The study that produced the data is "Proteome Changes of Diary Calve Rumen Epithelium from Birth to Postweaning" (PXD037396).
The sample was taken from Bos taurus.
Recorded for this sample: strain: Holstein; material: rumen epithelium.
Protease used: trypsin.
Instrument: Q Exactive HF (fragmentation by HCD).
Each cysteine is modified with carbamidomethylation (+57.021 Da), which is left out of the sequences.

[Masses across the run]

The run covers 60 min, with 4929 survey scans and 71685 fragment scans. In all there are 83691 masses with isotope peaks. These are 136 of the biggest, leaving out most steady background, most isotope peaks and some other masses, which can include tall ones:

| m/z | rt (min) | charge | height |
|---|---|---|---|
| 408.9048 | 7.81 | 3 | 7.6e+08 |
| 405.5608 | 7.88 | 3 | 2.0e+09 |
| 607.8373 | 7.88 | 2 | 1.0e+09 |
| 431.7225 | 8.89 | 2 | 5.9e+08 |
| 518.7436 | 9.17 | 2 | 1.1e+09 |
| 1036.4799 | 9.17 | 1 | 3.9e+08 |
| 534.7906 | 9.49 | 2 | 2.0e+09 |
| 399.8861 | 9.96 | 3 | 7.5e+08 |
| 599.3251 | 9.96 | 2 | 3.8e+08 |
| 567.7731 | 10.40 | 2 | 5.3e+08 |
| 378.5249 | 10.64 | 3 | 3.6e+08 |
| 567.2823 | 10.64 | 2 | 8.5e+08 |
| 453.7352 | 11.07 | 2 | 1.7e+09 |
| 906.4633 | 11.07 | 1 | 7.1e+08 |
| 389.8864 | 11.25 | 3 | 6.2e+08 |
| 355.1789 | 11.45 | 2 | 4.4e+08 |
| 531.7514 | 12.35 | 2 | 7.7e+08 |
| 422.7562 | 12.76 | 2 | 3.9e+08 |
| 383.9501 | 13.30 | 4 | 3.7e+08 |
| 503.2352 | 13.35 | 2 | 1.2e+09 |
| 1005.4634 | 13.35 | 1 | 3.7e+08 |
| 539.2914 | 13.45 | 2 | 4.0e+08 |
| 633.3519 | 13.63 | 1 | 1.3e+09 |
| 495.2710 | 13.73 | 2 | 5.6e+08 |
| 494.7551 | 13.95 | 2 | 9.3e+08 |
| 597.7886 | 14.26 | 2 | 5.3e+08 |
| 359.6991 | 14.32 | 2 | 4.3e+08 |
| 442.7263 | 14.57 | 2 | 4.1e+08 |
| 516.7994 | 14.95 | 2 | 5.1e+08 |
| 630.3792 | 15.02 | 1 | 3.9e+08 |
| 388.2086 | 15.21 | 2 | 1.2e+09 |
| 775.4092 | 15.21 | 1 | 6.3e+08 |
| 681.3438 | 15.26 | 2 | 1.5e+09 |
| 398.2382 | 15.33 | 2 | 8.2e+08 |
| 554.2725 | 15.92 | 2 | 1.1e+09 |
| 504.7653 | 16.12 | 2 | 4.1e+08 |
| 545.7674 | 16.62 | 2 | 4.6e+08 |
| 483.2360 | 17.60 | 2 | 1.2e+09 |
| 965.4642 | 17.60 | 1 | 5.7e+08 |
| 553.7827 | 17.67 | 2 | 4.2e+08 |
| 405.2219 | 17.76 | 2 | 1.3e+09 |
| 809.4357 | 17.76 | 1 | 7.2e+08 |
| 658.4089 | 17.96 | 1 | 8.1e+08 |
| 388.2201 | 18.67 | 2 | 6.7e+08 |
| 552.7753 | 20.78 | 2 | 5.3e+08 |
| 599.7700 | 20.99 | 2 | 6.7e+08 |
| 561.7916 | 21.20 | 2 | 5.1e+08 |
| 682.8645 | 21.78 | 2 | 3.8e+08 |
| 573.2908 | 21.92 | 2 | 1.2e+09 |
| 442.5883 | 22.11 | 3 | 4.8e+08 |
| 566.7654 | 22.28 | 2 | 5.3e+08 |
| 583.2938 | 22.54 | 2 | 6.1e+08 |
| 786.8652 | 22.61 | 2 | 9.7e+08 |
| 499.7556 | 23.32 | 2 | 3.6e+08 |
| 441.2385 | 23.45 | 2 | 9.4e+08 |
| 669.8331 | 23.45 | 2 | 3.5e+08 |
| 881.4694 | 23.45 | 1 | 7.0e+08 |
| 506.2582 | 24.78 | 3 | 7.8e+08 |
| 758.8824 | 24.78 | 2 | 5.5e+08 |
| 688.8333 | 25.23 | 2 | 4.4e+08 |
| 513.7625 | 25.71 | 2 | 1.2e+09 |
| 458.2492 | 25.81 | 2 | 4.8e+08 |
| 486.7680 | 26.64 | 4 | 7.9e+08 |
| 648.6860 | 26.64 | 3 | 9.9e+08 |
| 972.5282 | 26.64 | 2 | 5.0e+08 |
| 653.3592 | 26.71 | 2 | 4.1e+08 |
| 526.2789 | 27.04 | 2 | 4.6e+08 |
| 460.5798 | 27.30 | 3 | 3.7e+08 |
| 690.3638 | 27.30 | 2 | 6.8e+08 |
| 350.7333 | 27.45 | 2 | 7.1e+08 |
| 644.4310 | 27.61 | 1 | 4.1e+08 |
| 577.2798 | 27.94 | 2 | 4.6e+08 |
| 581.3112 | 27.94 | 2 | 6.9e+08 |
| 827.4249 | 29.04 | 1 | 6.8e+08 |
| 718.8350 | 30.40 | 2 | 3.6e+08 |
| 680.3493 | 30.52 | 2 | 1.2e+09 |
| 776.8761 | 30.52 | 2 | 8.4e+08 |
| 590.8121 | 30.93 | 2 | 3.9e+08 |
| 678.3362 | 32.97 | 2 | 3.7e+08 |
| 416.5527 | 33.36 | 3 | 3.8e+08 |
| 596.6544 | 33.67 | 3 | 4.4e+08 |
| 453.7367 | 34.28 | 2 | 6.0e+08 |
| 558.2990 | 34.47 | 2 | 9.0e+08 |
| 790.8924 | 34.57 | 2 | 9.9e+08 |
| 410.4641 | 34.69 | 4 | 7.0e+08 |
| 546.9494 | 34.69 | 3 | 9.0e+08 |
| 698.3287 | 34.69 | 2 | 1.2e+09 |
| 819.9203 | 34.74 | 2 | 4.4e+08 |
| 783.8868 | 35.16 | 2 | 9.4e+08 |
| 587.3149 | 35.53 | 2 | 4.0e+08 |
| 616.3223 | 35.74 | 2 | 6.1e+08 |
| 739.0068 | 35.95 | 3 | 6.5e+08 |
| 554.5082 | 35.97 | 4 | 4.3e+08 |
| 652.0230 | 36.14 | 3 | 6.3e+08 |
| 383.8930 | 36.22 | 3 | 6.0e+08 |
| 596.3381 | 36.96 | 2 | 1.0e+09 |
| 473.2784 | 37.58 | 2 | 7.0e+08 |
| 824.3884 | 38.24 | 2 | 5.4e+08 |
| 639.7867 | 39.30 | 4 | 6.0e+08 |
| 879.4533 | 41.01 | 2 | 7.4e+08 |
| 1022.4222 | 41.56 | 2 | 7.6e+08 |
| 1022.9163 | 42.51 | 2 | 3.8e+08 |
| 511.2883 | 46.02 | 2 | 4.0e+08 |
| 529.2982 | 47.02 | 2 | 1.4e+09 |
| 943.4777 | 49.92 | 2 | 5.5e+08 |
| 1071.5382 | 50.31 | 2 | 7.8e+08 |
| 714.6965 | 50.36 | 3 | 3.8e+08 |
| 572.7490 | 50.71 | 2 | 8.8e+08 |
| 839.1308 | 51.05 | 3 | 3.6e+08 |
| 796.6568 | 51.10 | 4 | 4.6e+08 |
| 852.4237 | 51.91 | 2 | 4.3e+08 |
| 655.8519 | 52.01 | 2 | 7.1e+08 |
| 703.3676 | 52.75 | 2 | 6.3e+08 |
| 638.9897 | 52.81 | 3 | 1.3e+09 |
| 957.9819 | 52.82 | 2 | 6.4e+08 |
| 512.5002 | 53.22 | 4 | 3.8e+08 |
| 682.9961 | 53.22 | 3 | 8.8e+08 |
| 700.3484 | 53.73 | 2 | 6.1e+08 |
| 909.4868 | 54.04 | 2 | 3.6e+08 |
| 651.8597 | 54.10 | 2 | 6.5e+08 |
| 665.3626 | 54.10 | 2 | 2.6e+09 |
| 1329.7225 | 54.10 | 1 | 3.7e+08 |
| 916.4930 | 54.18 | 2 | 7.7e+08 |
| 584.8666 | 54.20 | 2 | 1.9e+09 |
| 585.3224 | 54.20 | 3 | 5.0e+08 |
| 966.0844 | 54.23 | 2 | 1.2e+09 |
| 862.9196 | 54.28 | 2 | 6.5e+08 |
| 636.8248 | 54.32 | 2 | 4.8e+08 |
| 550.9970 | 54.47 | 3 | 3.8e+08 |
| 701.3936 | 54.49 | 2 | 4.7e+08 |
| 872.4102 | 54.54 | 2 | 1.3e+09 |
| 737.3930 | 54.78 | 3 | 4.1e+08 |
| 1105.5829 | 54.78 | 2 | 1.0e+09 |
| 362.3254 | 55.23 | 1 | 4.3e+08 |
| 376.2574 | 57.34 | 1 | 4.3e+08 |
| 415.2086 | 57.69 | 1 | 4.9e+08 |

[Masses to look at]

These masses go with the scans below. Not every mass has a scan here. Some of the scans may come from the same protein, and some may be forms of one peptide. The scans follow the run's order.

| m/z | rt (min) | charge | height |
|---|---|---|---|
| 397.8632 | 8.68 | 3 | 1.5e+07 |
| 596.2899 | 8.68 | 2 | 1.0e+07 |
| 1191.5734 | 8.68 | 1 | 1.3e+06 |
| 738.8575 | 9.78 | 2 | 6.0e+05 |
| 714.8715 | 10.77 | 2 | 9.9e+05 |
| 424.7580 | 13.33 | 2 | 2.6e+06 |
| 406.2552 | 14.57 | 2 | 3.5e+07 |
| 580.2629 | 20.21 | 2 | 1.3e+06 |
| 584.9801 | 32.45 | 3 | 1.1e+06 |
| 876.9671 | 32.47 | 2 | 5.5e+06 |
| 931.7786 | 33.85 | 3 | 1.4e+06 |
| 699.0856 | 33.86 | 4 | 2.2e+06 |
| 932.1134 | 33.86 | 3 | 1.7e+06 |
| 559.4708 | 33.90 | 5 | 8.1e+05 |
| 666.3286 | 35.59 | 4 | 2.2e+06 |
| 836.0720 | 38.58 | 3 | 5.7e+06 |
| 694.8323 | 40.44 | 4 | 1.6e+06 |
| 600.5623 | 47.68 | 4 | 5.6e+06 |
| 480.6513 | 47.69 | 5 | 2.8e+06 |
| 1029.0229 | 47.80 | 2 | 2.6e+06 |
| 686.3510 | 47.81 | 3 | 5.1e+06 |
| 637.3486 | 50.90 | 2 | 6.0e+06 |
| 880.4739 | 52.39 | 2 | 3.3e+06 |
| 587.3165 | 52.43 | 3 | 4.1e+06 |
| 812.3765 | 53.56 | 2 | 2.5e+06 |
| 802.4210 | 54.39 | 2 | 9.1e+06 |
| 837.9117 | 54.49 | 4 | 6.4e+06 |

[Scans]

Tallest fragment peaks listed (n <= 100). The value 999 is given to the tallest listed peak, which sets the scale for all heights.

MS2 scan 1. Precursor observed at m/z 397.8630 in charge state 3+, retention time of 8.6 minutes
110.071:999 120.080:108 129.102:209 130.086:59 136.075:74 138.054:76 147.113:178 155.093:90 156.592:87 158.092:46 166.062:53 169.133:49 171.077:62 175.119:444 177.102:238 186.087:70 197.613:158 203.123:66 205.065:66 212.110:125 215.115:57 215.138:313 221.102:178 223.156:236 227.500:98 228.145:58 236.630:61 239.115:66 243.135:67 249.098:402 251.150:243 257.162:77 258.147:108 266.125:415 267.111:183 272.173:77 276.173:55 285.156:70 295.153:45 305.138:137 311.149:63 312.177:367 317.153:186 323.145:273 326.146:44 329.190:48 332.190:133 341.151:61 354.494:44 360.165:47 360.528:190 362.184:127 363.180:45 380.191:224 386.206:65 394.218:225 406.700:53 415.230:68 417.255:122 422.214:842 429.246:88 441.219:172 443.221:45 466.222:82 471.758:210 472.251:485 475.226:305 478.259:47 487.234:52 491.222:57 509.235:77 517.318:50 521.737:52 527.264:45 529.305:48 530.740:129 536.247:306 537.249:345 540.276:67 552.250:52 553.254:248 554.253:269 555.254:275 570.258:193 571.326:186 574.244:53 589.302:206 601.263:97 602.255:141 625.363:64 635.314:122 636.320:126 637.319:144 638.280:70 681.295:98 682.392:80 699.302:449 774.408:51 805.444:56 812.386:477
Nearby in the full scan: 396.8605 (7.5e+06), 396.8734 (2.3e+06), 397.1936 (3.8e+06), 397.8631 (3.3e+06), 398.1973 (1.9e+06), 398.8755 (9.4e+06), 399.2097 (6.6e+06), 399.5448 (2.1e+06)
Best match: LEHLEEEHR
Assignment confidence: very high, 99%
Source protein: Plectin (PLEC, A0A3Q1NIP5)
Peak labels:
175.119 → y1
312.177 → y2
156.592 → y2^2
441.219 → y3
570.258 → y4
699.302 → y5
812.386 → y6
406.700 → y6^2
475.226 → y7^2
317.153 → y7^3
360.165 → y8^3
243.135 → b2
380.191 → b3
509.235 → b8^2
158.092 → y1-NH3
295.153 → y2-NH3
212.110 → y3-H2O^2
552.250 → y4-H2O
681.295 → y5-H2O
341.151 → y5-H2O^2
466.222 → y7-H2O^2
530.740 → y8-H2O^2
362.184 → b3-H2O
215.138 → a2
110.071 → imm(H)

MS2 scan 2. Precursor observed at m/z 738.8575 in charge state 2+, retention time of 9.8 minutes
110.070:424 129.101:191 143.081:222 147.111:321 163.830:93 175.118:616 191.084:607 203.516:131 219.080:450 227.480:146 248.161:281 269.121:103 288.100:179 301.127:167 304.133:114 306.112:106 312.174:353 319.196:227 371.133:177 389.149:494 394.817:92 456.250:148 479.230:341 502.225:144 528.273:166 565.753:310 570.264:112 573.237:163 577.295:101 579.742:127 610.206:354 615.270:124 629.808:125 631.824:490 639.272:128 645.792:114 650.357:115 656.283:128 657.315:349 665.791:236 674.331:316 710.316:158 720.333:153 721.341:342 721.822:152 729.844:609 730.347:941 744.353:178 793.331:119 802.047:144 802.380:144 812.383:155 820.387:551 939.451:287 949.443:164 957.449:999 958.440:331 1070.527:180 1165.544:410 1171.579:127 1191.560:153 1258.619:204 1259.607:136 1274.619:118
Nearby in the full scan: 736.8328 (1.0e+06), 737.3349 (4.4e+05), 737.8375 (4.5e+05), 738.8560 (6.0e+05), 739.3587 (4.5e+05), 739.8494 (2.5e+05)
Against scan 1, this peptide measures about 285.13 Da heavier. The peaks in common include scan 1's y1, y2, y4 and y6. Shifted by that mass: scan 1's b2 to 528.273 (b4 here).
Best match: ERLEHLEEEHR
Assignment confidence: very high, 98%
Source protein: Plectin (PLEC, A0A3Q1NIP5)
Peak labels:
175.118 → y1
312.174 → y2
570.264 → y4
812.383 → y6
949.443 → y7
1191.560 → y9
674.331 → y10^2
528.273 → b4
1165.544 → b9
269.121 → b2-NH3
729.844 → precursor-H2O^2
730.347 → precursor-NH3^2
110.070 → imm(H)

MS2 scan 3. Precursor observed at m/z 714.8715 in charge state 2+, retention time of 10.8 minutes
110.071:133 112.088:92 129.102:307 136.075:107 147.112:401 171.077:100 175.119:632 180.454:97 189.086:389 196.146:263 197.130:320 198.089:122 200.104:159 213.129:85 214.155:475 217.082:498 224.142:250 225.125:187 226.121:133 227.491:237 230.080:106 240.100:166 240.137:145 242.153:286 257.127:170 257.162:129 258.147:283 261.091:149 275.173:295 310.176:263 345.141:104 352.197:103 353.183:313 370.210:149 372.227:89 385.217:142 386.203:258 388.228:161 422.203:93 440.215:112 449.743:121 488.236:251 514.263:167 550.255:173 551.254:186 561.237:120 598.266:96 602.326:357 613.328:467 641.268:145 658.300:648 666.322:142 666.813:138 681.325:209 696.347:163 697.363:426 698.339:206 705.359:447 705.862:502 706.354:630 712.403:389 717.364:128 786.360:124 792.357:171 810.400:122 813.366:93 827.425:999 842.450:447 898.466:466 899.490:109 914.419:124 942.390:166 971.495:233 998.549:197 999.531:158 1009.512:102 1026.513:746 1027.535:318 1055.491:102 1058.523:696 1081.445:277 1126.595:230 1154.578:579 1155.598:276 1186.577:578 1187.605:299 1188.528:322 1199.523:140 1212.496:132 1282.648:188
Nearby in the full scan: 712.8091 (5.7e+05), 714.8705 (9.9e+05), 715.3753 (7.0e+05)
Best match: REEVVVDAQQQK
Assignment confidence: very high, 99%
Source protein: Plectin (PLEC, A0A3Q1NIP5)
Peak labels:
147.112 → y1
275.173 → y2
602.326 → y5
717.364 → y6
514.263 → b4
613.328 → b5
712.403 → b6
827.425 → b7
898.466 → b8
449.743 → b8^2
1026.513 → b9
1154.578 → b10
1282.648 → b11
129.102 → y1-H2O
257.162 → y2-H2O
258.147 → y2-NH3
385.217 → y3-H2O
386.203 → y3-NH3
1126.595 → y10-NH3
810.400 → b7-NH3
1009.512 → b9-NH3
705.862 → precursor-H2O^2
706.354 → precursor-NH3^2
112.088 → imm(R-NH3)

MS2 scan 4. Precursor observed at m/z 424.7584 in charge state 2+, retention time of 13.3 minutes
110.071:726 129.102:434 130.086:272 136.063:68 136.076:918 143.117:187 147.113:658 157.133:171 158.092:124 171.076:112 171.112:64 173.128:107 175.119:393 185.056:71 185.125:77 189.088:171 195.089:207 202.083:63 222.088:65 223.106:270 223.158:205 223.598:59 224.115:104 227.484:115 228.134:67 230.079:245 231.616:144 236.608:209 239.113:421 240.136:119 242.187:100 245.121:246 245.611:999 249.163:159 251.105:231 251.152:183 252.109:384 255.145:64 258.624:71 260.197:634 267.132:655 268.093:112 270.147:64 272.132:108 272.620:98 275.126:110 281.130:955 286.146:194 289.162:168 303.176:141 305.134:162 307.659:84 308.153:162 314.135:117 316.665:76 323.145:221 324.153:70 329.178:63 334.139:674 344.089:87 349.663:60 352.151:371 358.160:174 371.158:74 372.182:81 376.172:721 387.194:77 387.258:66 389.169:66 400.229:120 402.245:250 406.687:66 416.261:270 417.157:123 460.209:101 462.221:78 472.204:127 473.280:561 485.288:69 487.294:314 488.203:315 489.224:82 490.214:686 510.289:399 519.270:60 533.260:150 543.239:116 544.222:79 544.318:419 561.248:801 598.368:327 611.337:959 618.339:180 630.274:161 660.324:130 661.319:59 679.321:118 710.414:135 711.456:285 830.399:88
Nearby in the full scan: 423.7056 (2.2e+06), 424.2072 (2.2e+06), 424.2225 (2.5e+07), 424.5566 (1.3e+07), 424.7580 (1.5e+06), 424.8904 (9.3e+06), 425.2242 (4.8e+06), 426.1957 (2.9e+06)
Best match: HLIKAQ[Ammonia-loss]R
Assignment confidence: very low, 25%
Competing matches: HLLVNPR - very low, 5%
More than one peptide fits the precursor and some of the fragments.
Source protein: Plectin (PLEC, A0A3Q1NIP5), if the peptide is right
Peak labels for the leading candidate:
175.119 → y1
286.146 → y2
485.288 → y4
598.368 → y5
711.456 → y6
251.152 → b2
158.092 → y1-NH3
223.158 → a2
110.071 → imm(H)

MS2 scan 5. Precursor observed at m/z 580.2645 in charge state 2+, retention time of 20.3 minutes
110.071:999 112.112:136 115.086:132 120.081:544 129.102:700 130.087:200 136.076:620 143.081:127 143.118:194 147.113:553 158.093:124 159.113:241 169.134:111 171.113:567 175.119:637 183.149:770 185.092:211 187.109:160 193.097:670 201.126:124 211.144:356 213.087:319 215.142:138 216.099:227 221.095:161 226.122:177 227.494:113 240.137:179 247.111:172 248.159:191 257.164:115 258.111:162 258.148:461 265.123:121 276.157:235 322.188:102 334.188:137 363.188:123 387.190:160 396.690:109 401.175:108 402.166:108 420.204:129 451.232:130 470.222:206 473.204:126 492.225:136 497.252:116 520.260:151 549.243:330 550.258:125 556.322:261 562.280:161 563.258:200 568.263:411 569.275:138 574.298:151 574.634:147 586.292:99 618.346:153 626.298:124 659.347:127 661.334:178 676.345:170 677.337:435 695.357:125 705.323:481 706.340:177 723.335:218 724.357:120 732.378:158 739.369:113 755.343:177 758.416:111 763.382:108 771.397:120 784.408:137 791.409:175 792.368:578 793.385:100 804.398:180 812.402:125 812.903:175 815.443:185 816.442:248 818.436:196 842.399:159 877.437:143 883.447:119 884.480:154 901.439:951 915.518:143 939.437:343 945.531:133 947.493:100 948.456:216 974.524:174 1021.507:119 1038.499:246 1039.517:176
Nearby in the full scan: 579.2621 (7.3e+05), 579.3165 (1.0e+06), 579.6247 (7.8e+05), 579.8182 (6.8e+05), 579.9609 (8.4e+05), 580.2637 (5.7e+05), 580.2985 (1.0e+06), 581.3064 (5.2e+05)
Best match: GYFDKEMNR
Assignment confidence: very high, 99%
Source protein: Plectin (PLEC, A0A3Q1NIP5)
Peak labels:
175.119 → y1
420.204 → y3
549.243 → y4
677.337 → y5
792.368 → y6
396.690 → y6^2
939.437 → y7
470.222 → y7^2
221.095 → b2
158.093 → y1-NH3
193.097 → a2
120.081 → imm(F)
136.076 → imm(Y)

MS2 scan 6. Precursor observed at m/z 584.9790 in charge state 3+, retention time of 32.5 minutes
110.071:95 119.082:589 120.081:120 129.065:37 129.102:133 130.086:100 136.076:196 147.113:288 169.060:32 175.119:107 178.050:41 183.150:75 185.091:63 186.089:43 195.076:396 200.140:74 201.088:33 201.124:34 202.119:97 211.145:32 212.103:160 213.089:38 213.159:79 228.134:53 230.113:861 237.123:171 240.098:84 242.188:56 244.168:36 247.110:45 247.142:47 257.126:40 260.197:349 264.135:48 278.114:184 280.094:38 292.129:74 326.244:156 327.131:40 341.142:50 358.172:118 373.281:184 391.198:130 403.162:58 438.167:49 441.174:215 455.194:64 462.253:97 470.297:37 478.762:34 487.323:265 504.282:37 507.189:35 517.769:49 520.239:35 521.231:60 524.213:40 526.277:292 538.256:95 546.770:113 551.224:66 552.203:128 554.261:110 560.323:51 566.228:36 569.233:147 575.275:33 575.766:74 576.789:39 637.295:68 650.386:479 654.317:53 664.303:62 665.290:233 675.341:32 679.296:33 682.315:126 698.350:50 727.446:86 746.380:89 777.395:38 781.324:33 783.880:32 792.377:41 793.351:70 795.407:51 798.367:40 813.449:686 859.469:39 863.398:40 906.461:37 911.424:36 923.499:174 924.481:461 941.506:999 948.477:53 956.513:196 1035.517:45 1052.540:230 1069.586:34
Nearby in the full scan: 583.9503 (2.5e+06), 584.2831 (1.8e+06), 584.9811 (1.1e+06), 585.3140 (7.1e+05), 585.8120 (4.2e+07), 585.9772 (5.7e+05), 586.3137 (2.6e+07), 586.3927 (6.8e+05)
Best match: QEQIQAVPLADSQAVR
Assignment confidence: high, 90%
Source protein: Plectin (PLEC, A0A3Q1NIP5)
Peak labels:
175.119 → y1
560.323 → y5
675.341 → y6
746.380 → y7
859.469 → y8
956.513 → y9
478.762 → y9^2
698.350 → b6
240.098 → b2-H2O
230.113 → a2
358.172 → a3
Likely co-fragmented peptide: TQQYYNILK, charge 2, m/z 585.81; its peaks: y1 147.113, y2 260.197, y3 373.281, y4 487.323, y5 650.386, y6 813.449, b7 911.424, y7 941.506

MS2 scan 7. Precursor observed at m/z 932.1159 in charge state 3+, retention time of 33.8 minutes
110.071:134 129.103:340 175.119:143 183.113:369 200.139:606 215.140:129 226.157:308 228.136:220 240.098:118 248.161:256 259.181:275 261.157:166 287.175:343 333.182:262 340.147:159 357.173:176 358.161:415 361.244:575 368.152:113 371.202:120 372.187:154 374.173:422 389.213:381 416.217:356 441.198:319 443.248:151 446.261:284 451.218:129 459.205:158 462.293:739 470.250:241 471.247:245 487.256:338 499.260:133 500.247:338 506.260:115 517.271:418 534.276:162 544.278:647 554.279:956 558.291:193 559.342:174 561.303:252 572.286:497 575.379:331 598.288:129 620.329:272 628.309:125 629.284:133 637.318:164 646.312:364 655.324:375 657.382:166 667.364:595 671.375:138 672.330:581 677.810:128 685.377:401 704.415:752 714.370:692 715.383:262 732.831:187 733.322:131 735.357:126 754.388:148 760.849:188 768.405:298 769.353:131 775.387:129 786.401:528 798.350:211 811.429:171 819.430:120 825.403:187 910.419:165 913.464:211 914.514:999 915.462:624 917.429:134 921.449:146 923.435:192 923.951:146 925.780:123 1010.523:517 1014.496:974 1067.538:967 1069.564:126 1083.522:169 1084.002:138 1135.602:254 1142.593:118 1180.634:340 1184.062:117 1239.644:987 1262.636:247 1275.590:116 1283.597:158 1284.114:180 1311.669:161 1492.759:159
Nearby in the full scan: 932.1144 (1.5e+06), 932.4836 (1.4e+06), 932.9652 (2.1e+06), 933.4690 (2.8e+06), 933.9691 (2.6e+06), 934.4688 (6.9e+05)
Best match: QVEATVHKGDECQMLGPAQPFHWK selected as M+1
Assignment confidence: moderate, 80%
Competing matches: QVEATVHKGDECQ[Deamidated]MLGPAQPFHWK - very low, 10%
A deamidated peptide is hard to tell from a heavier isotope of the unmodified one.
Source protein: Plectin (PLEC, A0A3Q1NIP5)
Peak labels for the leading candidate:
470.250 → y3
714.370 → y5
913.464 → y7
1010.523 → y8
1067.538 → y9
534.276 → y9^2
1180.634 → y10
1311.669 → y11
1083.522 → y18^2
1283.597 → y22^2
228.136 → b2
357.173 → b3
677.810 → b12^2
129.103 → y1-H2O
825.403 → y6-NH3
340.147 → b3-NH3
732.831 → b13-H2O^2
733.322 → b13-NH3^2
798.350 → b14-H2O^2
200.139 → a2
925.780 → precursor-H2O^3
110.071 → imm(H)

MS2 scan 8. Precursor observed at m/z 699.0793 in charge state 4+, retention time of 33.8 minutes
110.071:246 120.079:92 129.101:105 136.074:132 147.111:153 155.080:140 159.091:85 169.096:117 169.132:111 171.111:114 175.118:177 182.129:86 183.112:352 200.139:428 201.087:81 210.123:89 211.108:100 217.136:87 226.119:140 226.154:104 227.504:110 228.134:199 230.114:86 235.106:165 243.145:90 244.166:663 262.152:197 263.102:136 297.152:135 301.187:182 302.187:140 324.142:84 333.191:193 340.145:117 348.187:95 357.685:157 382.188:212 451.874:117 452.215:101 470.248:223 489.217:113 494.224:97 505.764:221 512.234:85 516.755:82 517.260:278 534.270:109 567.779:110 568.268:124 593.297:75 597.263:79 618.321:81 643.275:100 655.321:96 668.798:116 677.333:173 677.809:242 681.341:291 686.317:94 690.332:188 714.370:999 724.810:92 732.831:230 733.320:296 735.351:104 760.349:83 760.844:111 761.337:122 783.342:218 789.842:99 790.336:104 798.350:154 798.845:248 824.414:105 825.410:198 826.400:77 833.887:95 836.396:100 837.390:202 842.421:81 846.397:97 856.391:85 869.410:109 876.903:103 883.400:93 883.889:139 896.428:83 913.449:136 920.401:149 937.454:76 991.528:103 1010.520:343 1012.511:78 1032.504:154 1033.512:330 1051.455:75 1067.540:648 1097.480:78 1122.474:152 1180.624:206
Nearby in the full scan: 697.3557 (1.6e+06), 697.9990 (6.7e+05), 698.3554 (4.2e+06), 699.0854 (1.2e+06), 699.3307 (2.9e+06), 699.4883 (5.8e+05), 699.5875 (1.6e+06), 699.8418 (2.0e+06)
Best match: QVEATVHKGDECQMLGPAQPFHWK
Assignment confidence: high, 90%
Source protein: Plectin (PLEC, A0A3Q1NIP5)
Peak labels:
147.111 → y1
333.191 → y2
470.248 → y3
714.370 → y5
357.685 → y5^2
842.421 → y6
1010.520 → y8
505.764 → y8^2
1067.540 → y9
534.270 → y9^2
1180.624 → y10
228.134 → b2
677.809 → b12^2
452.215 → b12^3
129.101 → y1-H2O
825.410 → y6-NH3
896.428 → y7-NH3
856.391 → y14-NH3^2
210.123 → b2-H2O
211.108 → b2-NH3
340.145 → b3-NH3
512.234 → b5-NH3
668.798 → b12-H2O^2
732.831 → b13-H2O^2
733.320 → b13-NH3^2
798.350 → b14-H2O^2
798.845 → b14-NH3^2
883.400 → b16-H2O^2
883.889 → b16-NH3^2
200.139 → a2
155.080 → GP internal
169.096 → PA internal
171.111 → LG internal
201.087 → EA internal
226.119 → QP internal
297.152 → PAQ internal
382.188 → PFH internal
568.268 → PFHW internal
110.071 → imm(H)
120.079 → imm(F)
159.091 → imm(W)

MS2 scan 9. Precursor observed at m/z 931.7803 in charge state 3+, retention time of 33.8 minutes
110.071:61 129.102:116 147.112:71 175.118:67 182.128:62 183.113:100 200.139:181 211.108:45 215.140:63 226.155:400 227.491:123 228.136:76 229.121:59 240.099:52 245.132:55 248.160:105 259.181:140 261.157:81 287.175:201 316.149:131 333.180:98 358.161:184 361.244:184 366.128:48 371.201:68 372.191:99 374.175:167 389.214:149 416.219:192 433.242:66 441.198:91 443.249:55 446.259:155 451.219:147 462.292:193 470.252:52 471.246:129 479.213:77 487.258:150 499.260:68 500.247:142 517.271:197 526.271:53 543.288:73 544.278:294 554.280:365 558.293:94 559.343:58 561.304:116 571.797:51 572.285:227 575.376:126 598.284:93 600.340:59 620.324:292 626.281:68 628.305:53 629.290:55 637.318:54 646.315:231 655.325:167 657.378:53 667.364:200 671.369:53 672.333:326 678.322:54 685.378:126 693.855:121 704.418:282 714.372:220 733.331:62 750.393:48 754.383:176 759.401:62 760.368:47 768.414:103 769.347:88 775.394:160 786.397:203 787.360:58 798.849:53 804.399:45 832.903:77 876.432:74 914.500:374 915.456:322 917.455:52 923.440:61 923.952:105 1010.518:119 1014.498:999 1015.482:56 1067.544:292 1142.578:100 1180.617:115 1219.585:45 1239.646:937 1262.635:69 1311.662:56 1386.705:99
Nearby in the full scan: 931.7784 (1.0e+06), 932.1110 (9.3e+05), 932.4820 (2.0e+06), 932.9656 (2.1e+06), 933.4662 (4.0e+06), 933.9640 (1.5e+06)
The same neutral mass as scan 8, at another charge and at about the same time. Shared peaks include that scan's b2, y1, y3, y5, y8, y9 and y10.
Best match: QVEATVHKGDECQMLGPAQPFHWK
Assignment confidence: high, 90%
Source protein: Plectin (PLEC, A0A3Q1NIP5)
Peak labels:
147.112 → y1
470.252 → y3
714.372 → y5
1010.518 → y8
1067.544 → y9
1180.617 → y10
1311.662 → y11
228.136 → b2
129.102 → y1-H2O
211.108 → b2-NH3
733.331 → b13-NH3^2
798.849 → b14-NH3^2
200.139 → a2
110.071 → imm(H)

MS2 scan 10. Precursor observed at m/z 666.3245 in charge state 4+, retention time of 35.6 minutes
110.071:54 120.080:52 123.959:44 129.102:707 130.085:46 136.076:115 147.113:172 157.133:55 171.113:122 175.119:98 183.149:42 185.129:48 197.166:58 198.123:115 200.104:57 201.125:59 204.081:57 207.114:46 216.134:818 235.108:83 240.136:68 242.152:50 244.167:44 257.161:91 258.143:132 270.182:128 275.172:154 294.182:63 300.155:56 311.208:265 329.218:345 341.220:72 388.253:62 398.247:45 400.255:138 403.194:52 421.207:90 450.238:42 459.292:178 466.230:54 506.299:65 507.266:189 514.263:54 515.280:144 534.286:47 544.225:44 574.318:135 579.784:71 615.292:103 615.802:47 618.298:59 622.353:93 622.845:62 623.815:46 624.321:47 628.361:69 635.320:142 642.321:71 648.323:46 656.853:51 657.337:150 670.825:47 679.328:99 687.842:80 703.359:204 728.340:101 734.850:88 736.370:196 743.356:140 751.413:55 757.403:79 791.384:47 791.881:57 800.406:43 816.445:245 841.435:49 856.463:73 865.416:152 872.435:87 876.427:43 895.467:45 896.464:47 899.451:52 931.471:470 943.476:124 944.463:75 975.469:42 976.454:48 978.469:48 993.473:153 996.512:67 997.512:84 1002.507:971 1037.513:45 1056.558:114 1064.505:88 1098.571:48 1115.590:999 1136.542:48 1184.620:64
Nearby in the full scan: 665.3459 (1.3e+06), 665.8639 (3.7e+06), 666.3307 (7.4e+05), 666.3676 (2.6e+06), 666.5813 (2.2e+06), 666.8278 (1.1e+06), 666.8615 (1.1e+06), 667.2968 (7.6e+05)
Best match: RLQEDKEQMAQQLAQETQGFQR
Assignment confidence: high, 90%
Source protein: Plectin (PLEC, A0A3Q1NIP5)
Peak labels:
175.119 → y1
450.238 → y3
507.266 → y4
635.320 → y5
736.370 → y6
865.416 → y7
993.473 → y8
1064.505 → y9
398.247 → b3
642.321 → b5
899.451 → b7
514.263 → b8^2
579.784 → b9^2
615.292 → b10^2
679.328 → b11^2
743.356 → b12^2
618.298 → y5-NH3
975.469 → y8-H2O
976.454 → y8-NH3
624.321 → b5-H2O
670.825 → b11-NH3^2
734.850 → b12-NH3^2
791.384 → b13-NH3^2
120.080 → imm(F)
791.881 → b13-NH3^2+i
Likely co-fragmented peptide: SKLADLEDALQK, charge 2, m/z 665.87; its peaks: y1 147.113, b2 216.134, y2 275.172, b3 329.218, y3 388.253, b4 400.255, y4 459.292, b5 515.280, y5 574.318, b6 628.361, y6 703.359, b7 757.403, y7 816.445, b8 872.435, y8 931.471, y9 1002.507, b10 1056.558, y10 1115.590

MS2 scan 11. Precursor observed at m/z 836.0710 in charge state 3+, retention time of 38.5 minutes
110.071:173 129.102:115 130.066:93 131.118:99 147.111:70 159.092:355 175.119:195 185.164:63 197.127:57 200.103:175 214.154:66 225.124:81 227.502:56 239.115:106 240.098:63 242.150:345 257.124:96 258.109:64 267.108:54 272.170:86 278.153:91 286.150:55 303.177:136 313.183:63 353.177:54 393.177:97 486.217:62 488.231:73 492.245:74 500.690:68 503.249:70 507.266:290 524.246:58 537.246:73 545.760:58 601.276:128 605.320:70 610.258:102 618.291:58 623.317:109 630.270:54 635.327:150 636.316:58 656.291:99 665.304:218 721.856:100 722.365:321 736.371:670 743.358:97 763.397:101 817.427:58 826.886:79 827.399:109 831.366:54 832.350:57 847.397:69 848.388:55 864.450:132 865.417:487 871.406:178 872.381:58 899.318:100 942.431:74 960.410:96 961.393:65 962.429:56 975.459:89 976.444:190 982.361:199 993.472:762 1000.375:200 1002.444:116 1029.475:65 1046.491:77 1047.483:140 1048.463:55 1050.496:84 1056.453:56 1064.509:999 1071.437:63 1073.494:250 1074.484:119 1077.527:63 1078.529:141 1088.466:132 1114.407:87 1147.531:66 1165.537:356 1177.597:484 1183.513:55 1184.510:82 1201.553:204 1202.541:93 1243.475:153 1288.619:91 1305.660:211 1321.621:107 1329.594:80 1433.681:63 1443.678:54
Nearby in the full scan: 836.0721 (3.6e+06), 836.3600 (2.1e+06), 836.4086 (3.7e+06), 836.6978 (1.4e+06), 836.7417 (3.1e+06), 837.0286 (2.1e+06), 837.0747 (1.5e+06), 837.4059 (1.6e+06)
Compared with scan 10, this peptide measures about 156.08 Da lighter. The peaks in common include scan 10's y1, y4, y5, y6, y7, y8 and y9. Moved by the same mass, divided by the ion's charge: that scan's b7 to 743.358 (b6 here), b10^2 to 537.246 (b9^2 here), b11^2 to 601.276 (b10^2 here), b12^2 to 665.304 (b11^2 here).
Best match: LQEDKEQMAQQLAQETQGFQR
Assignment confidence: very high, 99%
Source protein: Plectin (PLEC, A0A3Q1NIP5)
Peak labels:
175.119 → y1
303.177 → y2
507.266 → y4
635.327 → y5
736.371 → y6
865.417 → y7
993.472 → y8
1064.509 → y9
1177.597 → y10
1305.660 → y11
242.150 → b2
486.217 → b4
743.358 → b6
871.406 → b7
1002.444 → b8
1073.494 → b9
537.246 → b9^2
1201.553 → b10
601.276 → b10^2
1329.594 → b11
665.304 → b11^2
721.856 → b12^2
286.150 → y2-NH3
618.291 → y5-NH3
847.397 → y7-H2O
848.388 → y7-NH3
975.459 → y8-H2O
976.444 → y8-NH3
488.231 → y8-H2O^2
1046.491 → y9-H2O
1047.483 → y9-NH3
524.246 → y9-NH3^2
1288.619 → y11-NH3
225.124 → b2-NH3
353.177 → b3-H2O
1056.453 → b9-NH3
1184.510 → b10-NH3
656.291 → b11-H2O^2
214.154 → a2
200.103 → AQ internal
240.098 → QE-H2O internal
257.124 → QQ internal
258.109 → QE internal

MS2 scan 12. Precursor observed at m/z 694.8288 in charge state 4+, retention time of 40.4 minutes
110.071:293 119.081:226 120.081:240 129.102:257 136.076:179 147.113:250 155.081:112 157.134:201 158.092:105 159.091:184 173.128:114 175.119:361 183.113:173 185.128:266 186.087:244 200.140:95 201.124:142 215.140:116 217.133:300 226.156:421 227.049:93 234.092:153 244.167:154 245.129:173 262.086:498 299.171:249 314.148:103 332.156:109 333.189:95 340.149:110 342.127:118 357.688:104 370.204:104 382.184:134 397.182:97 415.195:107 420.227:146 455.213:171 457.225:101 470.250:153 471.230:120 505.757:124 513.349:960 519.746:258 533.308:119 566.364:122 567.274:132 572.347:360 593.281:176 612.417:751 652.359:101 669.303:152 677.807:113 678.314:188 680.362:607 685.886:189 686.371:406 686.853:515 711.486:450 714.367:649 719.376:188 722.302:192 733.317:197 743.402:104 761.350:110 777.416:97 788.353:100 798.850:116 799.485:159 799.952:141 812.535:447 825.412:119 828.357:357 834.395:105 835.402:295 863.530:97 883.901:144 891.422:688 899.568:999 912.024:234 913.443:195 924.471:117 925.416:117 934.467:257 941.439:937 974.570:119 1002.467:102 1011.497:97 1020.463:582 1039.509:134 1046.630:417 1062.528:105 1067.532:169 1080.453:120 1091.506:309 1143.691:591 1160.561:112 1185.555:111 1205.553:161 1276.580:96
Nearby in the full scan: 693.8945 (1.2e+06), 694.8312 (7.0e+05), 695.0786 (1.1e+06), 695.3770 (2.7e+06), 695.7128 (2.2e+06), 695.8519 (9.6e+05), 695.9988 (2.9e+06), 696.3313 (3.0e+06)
Relative to scan 8, this peptide measures about 17.00 Da lighter. The peaks in common include scan 8's y1, y2, y3, y5, y5^2, y8^2 and y9. Shifted by that mass, divided by the ion's charge: that scan's b12^2 to 669.303.
Best match: [Gln->pyro-Glu]-QVEATVHKGDECQMLGPAQPFHWK
Assignment confidence: high, 90%
Source protein: Plectin (PLEC, A0A3Q1NIP5)
Peak labels:
147.113 → y1
333.189 → y2
470.250 → y3
714.367 → y5
357.688 → y5^2
505.757 → y8^2
1067.532 → y9
340.149 → b3
669.303 → b12^2
733.317 → b13^2
798.850 → b14^2
883.901 → b16^2
129.102 → y1-H2O
825.412 → y6-NH3
183.113 → a2
110.071 → imm(H)
120.081 → imm(F)
159.091 → imm(W)

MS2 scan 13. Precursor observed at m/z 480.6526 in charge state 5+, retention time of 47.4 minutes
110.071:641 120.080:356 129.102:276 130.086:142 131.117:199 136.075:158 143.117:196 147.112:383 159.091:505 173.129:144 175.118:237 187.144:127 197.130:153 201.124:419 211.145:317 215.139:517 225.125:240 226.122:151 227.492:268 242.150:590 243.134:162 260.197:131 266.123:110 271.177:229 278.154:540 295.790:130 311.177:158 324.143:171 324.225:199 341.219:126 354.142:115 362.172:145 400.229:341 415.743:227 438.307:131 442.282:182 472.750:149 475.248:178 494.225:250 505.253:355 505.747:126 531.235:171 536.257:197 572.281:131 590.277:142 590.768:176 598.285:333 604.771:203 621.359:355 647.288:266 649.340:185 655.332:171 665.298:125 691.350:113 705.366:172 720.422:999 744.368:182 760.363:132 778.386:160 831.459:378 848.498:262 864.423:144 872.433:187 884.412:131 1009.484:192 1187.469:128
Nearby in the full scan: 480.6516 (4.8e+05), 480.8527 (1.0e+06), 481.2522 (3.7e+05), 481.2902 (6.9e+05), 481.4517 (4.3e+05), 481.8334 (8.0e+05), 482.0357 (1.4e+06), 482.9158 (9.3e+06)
Best match: LEAQHQALVTLWHQLHTDMK
Assignment confidence: very high, 99%
Source protein: Plectin (PLEC, A0A3Q1NIP5)
Peak labels:
147.112 → y1
278.154 → y2
494.225 → y4
744.368 → y6
872.433 → y7
1009.484 → y8
505.253 → y8^2
598.285 → y9^2
705.366 → y11^2
243.134 → b2
778.386 → b7
129.102 → y1-H2O
130.086 → y1-NH3
225.125 → b2-H2O
760.363 → b7-H2O
215.139 → a2
354.142 → HTD internal
110.071 → imm(H)
159.091 → imm(W)

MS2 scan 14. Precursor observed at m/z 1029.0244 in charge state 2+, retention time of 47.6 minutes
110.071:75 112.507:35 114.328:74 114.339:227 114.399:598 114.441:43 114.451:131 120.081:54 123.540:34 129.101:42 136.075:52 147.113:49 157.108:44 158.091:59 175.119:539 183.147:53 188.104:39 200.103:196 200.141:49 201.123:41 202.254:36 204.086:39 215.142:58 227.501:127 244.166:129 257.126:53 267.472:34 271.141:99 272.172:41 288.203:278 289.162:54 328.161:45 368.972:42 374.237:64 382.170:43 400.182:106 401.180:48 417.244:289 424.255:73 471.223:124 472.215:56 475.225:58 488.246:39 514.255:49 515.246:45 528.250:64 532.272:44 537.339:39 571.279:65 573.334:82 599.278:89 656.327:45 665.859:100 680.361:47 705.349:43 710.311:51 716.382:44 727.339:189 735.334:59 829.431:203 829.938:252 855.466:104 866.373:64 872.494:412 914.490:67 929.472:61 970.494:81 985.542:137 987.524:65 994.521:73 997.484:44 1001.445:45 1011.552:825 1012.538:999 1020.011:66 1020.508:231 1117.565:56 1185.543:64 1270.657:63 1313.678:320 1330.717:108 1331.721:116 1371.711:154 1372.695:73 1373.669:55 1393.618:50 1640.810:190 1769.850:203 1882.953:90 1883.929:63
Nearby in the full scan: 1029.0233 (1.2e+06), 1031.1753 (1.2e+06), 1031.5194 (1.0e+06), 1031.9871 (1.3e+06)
Best match: AQAEAQQPVFDALRDELR
Assignment confidence: very high, 99%
Source protein: Plectin (PLEC, A0A3Q1NIP5)
Peak labels:
175.119 → y1
288.203 → y2
417.244 → y3
532.272 → y4
872.494 → y7
987.524 → y8
1330.717 → y11
665.859 → y11^2
829.431 → y14^2
929.472 → y16^2
200.103 → b2
271.141 → b3
400.182 → b4
471.223 → b5
599.278 → b6
727.339 → b7
1185.543 → b11
1640.810 → b15
1769.850 → b16
1882.953 → b17
157.108 → y1-H2O
158.091 → y1-NH3
514.255 → y4-H2O
515.246 → y4-NH3
855.466 → y7-NH3
970.494 → y8-NH3
1117.565 → y9-NH3
1313.678 → y11-NH3
382.170 → b4-H2O
710.311 → b7-NH3
571.279 → a6
1020.011 → precursor-H2O^2
1020.508 → precursor-NH3^2
257.126 → QQ internal
328.161 → AQQ internal
401.180 → RDE internal
120.081 → imm(F)
829.938 → y14^2+i
1331.721 → y11+i

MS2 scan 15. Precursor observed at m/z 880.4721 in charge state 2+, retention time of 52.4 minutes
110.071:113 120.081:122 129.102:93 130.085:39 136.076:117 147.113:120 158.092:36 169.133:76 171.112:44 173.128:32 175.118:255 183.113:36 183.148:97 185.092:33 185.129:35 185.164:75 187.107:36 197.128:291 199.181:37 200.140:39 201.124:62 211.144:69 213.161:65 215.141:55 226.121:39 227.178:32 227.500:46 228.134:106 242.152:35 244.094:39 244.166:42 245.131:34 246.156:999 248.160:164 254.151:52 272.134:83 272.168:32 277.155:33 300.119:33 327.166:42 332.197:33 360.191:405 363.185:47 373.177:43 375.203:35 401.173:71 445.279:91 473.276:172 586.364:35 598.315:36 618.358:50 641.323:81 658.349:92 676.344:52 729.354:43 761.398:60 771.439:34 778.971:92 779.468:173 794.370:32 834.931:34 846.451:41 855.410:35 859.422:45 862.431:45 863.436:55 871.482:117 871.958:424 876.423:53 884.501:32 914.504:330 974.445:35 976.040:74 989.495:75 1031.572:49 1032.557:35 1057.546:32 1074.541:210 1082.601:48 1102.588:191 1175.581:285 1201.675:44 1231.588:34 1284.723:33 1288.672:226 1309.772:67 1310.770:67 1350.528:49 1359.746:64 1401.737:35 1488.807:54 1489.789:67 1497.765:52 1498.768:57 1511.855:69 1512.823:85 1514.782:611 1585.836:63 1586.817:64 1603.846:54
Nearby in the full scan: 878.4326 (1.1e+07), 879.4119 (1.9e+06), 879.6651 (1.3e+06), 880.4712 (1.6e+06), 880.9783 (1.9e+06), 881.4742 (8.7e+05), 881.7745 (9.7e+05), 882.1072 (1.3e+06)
Best match: RDEASGLFLLPLSDAR
Assignment confidence: very high, 99%
Source protein: Plectin (PLEC, A0A3Q1NIP5)
Peak labels:
175.118 → y1
246.156 → y2
658.349 → y6
771.439 → y7
1031.572 → y9
1201.675 → y11
1359.746 → y13
1488.807 → y14
1603.846 → y15
272.134 → b2
401.173 → b3
729.354 → b7
876.423 → b8
989.495 → b9
1102.588 → b10
1514.782 → b14
1585.836 → b15
158.092 → y1-NH3
641.323 → y6-NH3
1586.817 → y15-NH3
1497.765 → b14-NH3
373.177 → a3
871.482 → precursor-H2O^2
871.958 → precursor-NH3^2
120.081 → imm(F)
1498.768 → b14-NH3+i

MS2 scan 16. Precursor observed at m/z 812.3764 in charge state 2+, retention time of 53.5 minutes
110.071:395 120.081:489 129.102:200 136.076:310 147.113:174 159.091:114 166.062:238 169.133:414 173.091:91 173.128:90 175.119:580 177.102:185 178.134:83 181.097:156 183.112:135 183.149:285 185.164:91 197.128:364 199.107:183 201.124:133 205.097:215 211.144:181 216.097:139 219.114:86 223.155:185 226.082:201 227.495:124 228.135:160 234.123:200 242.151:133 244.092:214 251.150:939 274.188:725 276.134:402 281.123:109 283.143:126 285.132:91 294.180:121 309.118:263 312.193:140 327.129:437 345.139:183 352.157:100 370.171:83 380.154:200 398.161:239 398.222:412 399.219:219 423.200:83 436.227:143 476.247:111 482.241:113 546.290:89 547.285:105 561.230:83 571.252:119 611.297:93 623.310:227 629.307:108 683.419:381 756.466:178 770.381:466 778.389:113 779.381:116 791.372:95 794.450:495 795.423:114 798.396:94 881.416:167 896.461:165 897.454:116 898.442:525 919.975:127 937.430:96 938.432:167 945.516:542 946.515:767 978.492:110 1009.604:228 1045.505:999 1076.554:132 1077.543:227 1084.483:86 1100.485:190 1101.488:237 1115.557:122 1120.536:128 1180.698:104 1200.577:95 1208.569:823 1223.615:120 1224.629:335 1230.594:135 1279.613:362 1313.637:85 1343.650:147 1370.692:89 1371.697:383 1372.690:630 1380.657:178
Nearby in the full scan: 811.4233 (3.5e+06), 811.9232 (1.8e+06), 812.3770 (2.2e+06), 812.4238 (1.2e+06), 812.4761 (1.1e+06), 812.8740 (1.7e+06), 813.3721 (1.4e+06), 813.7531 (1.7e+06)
Best match: ENTAYFQFFSDVR
Assignment confidence: very high, 99%
Source protein: Plectin (PLEC, A0A3Q1NIP5)
Peak labels:
175.119 → y1
274.188 → y2
476.247 → y4
623.310 → y5
770.381 → y6
898.442 → y7
1045.505 → y8
1208.569 → y9
1279.613 → y10
1380.657 → y11
244.092 → b2
345.139 → b3
881.416 → y7-NH3
226.082 → b2-H2O
327.129 → b3-H2O
398.161 → b4-H2O
561.230 → b5-H2O
216.097 → a2
423.200 → FQF internal
120.081 → imm(F)
136.076 → imm(Y)

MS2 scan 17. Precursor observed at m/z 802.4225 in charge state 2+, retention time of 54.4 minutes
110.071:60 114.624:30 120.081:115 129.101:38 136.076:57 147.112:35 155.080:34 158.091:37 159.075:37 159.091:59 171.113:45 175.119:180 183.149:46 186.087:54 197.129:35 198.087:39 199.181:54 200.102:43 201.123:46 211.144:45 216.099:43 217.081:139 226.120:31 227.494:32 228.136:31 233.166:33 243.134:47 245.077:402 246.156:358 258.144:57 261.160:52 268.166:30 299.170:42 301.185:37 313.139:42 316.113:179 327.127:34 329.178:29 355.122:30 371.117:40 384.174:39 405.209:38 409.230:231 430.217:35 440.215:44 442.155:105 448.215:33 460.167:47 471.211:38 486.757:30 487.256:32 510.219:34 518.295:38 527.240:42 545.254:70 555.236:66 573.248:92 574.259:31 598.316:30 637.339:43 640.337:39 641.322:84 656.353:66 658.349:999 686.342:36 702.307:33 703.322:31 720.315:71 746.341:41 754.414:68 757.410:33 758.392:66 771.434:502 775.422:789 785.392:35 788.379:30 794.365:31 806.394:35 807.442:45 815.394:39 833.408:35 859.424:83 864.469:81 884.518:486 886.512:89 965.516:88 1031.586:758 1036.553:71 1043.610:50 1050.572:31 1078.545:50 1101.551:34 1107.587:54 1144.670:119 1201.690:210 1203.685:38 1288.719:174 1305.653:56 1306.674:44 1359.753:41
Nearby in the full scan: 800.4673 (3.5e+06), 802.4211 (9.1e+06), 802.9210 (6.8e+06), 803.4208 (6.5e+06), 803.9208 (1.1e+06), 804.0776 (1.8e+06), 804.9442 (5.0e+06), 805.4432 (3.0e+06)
Against scan 15, the neutral mass is about 156.10 Da lighter. Recurring here: scan 15's y1, y2, y6, y7, y9, y11 and y13. Shifted by that mass: scan 15's b3 to 245.077 (b2 here), b7 to 573.248 (b6 here), b8 to 720.315 (b7 here), b9 to 833.408 (b8 here).
Best match: DEASGLFLLPLSDAR
Assignment confidence: very high, 99%
Source protein: Plectin (PLEC, A0A3Q1NIP5)
Peak labels:
175.119 → y1
246.156 → y2
448.215 → y4
658.349 → y6
771.434 → y7
884.518 → y8
1031.586 → y9
1144.670 → y10
1201.690 → y11
1288.719 → y12
1359.753 → y13
245.077 → b2
316.113 → b3
460.167 → b5
573.248 → b6
720.315 → b7
833.408 → b8
158.091 → y1-NH3
640.337 → y6-H2O
641.322 → y6-NH3
754.414 → y7-NH3
442.155 → b5-H2O
555.236 → b6-H2O
702.307 → b7-H2O
815.394 → b8-H2O
217.081 → a2
545.254 → a6
159.075 → AS internal
171.113 → GL internal
183.149 → LP-CO internal
198.087 → ASG-H2O internal
201.123 → LS internal
211.144 → LP internal
216.099 → ASG internal
233.166 → LF-CO internal
258.144 → SGL internal
261.160 → LF internal
329.178 → ASGL internal
120.081 → imm(F)

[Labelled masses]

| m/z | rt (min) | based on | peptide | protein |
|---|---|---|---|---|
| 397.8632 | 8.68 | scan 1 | LEHLEEEHR | PLEC |
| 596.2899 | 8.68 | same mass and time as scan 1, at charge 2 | LEHLEEEHR | PLEC |
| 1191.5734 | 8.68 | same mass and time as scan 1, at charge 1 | LEHLEEEHR | PLEC |
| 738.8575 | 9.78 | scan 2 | ERLEHLEEEHR | PLEC |
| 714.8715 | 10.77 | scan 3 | REEVVVDAQQQK | PLEC |
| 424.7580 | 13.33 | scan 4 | HLIKAQ[Ammonia-loss]R (only a guess) | PLEC, if the peptide is right |
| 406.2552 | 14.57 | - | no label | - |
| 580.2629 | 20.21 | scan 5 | GYFDKEMNR | PLEC |
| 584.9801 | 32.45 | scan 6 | QEQIQAVPLADSQAVR | PLEC |
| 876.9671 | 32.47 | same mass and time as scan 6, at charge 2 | QEQIQAVPLADSQAVR | PLEC |
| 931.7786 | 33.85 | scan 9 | QVEATVHKGDECQMLGPAQPFHWK | PLEC |
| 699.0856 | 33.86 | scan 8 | QVEATVHKGDECQMLGPAQPFHWK | PLEC |
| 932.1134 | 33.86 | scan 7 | QVEATVHKGDECQMLGPAQPFHWK selected as M+1 (uncertain) | PLEC |
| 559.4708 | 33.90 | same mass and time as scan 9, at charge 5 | QVEATVHKGDECQMLGPAQPFHWK | PLEC |
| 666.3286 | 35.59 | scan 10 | RLQEDKEQMAQQLAQETQGFQR | PLEC |
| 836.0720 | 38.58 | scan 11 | LQEDKEQMAQQLAQETQGFQR | PLEC |
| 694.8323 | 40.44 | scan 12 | [Gln->pyro-Glu]-QVEATVHKGDECQMLGPAQPFHWK | PLEC |
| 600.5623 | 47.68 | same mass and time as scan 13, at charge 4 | LEAQHQALVTLWHQLHTDMK | PLEC |
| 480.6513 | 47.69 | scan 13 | LEAQHQALVTLWHQLHTDMK | PLEC |
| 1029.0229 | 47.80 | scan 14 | AQAEAQQPVFDALRDELR | PLEC |
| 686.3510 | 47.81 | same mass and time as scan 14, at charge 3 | AQAEAQQPVFDALRDELR | PLEC |
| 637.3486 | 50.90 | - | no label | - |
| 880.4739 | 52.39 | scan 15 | RDEASGLFLLPLSDAR | PLEC |
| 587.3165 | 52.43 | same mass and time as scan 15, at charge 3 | RDEASGLFLLPLSDAR | PLEC |
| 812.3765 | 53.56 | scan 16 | ENTAYFQFFSDVR | PLEC |
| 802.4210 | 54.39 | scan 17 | DEASGLFLLPLSDAR | PLEC |
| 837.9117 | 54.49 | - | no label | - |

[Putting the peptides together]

- Scans 1, 2, 3, 5, 6, 7, 8, 9, 10, 11, 12, 13, 14, 15, 16 and 17: 13 peptides of Plectin (PLEC, A0A3Q1NIP5). These scans cover residues 704-716, 801-824, 856-875, 1150-1167, 1243-1258, 1417-1428, 2358-2379, 2609-2619, 3503-3511 and 3877-3892 of its 4558 residues. Scan 4 may belong here too.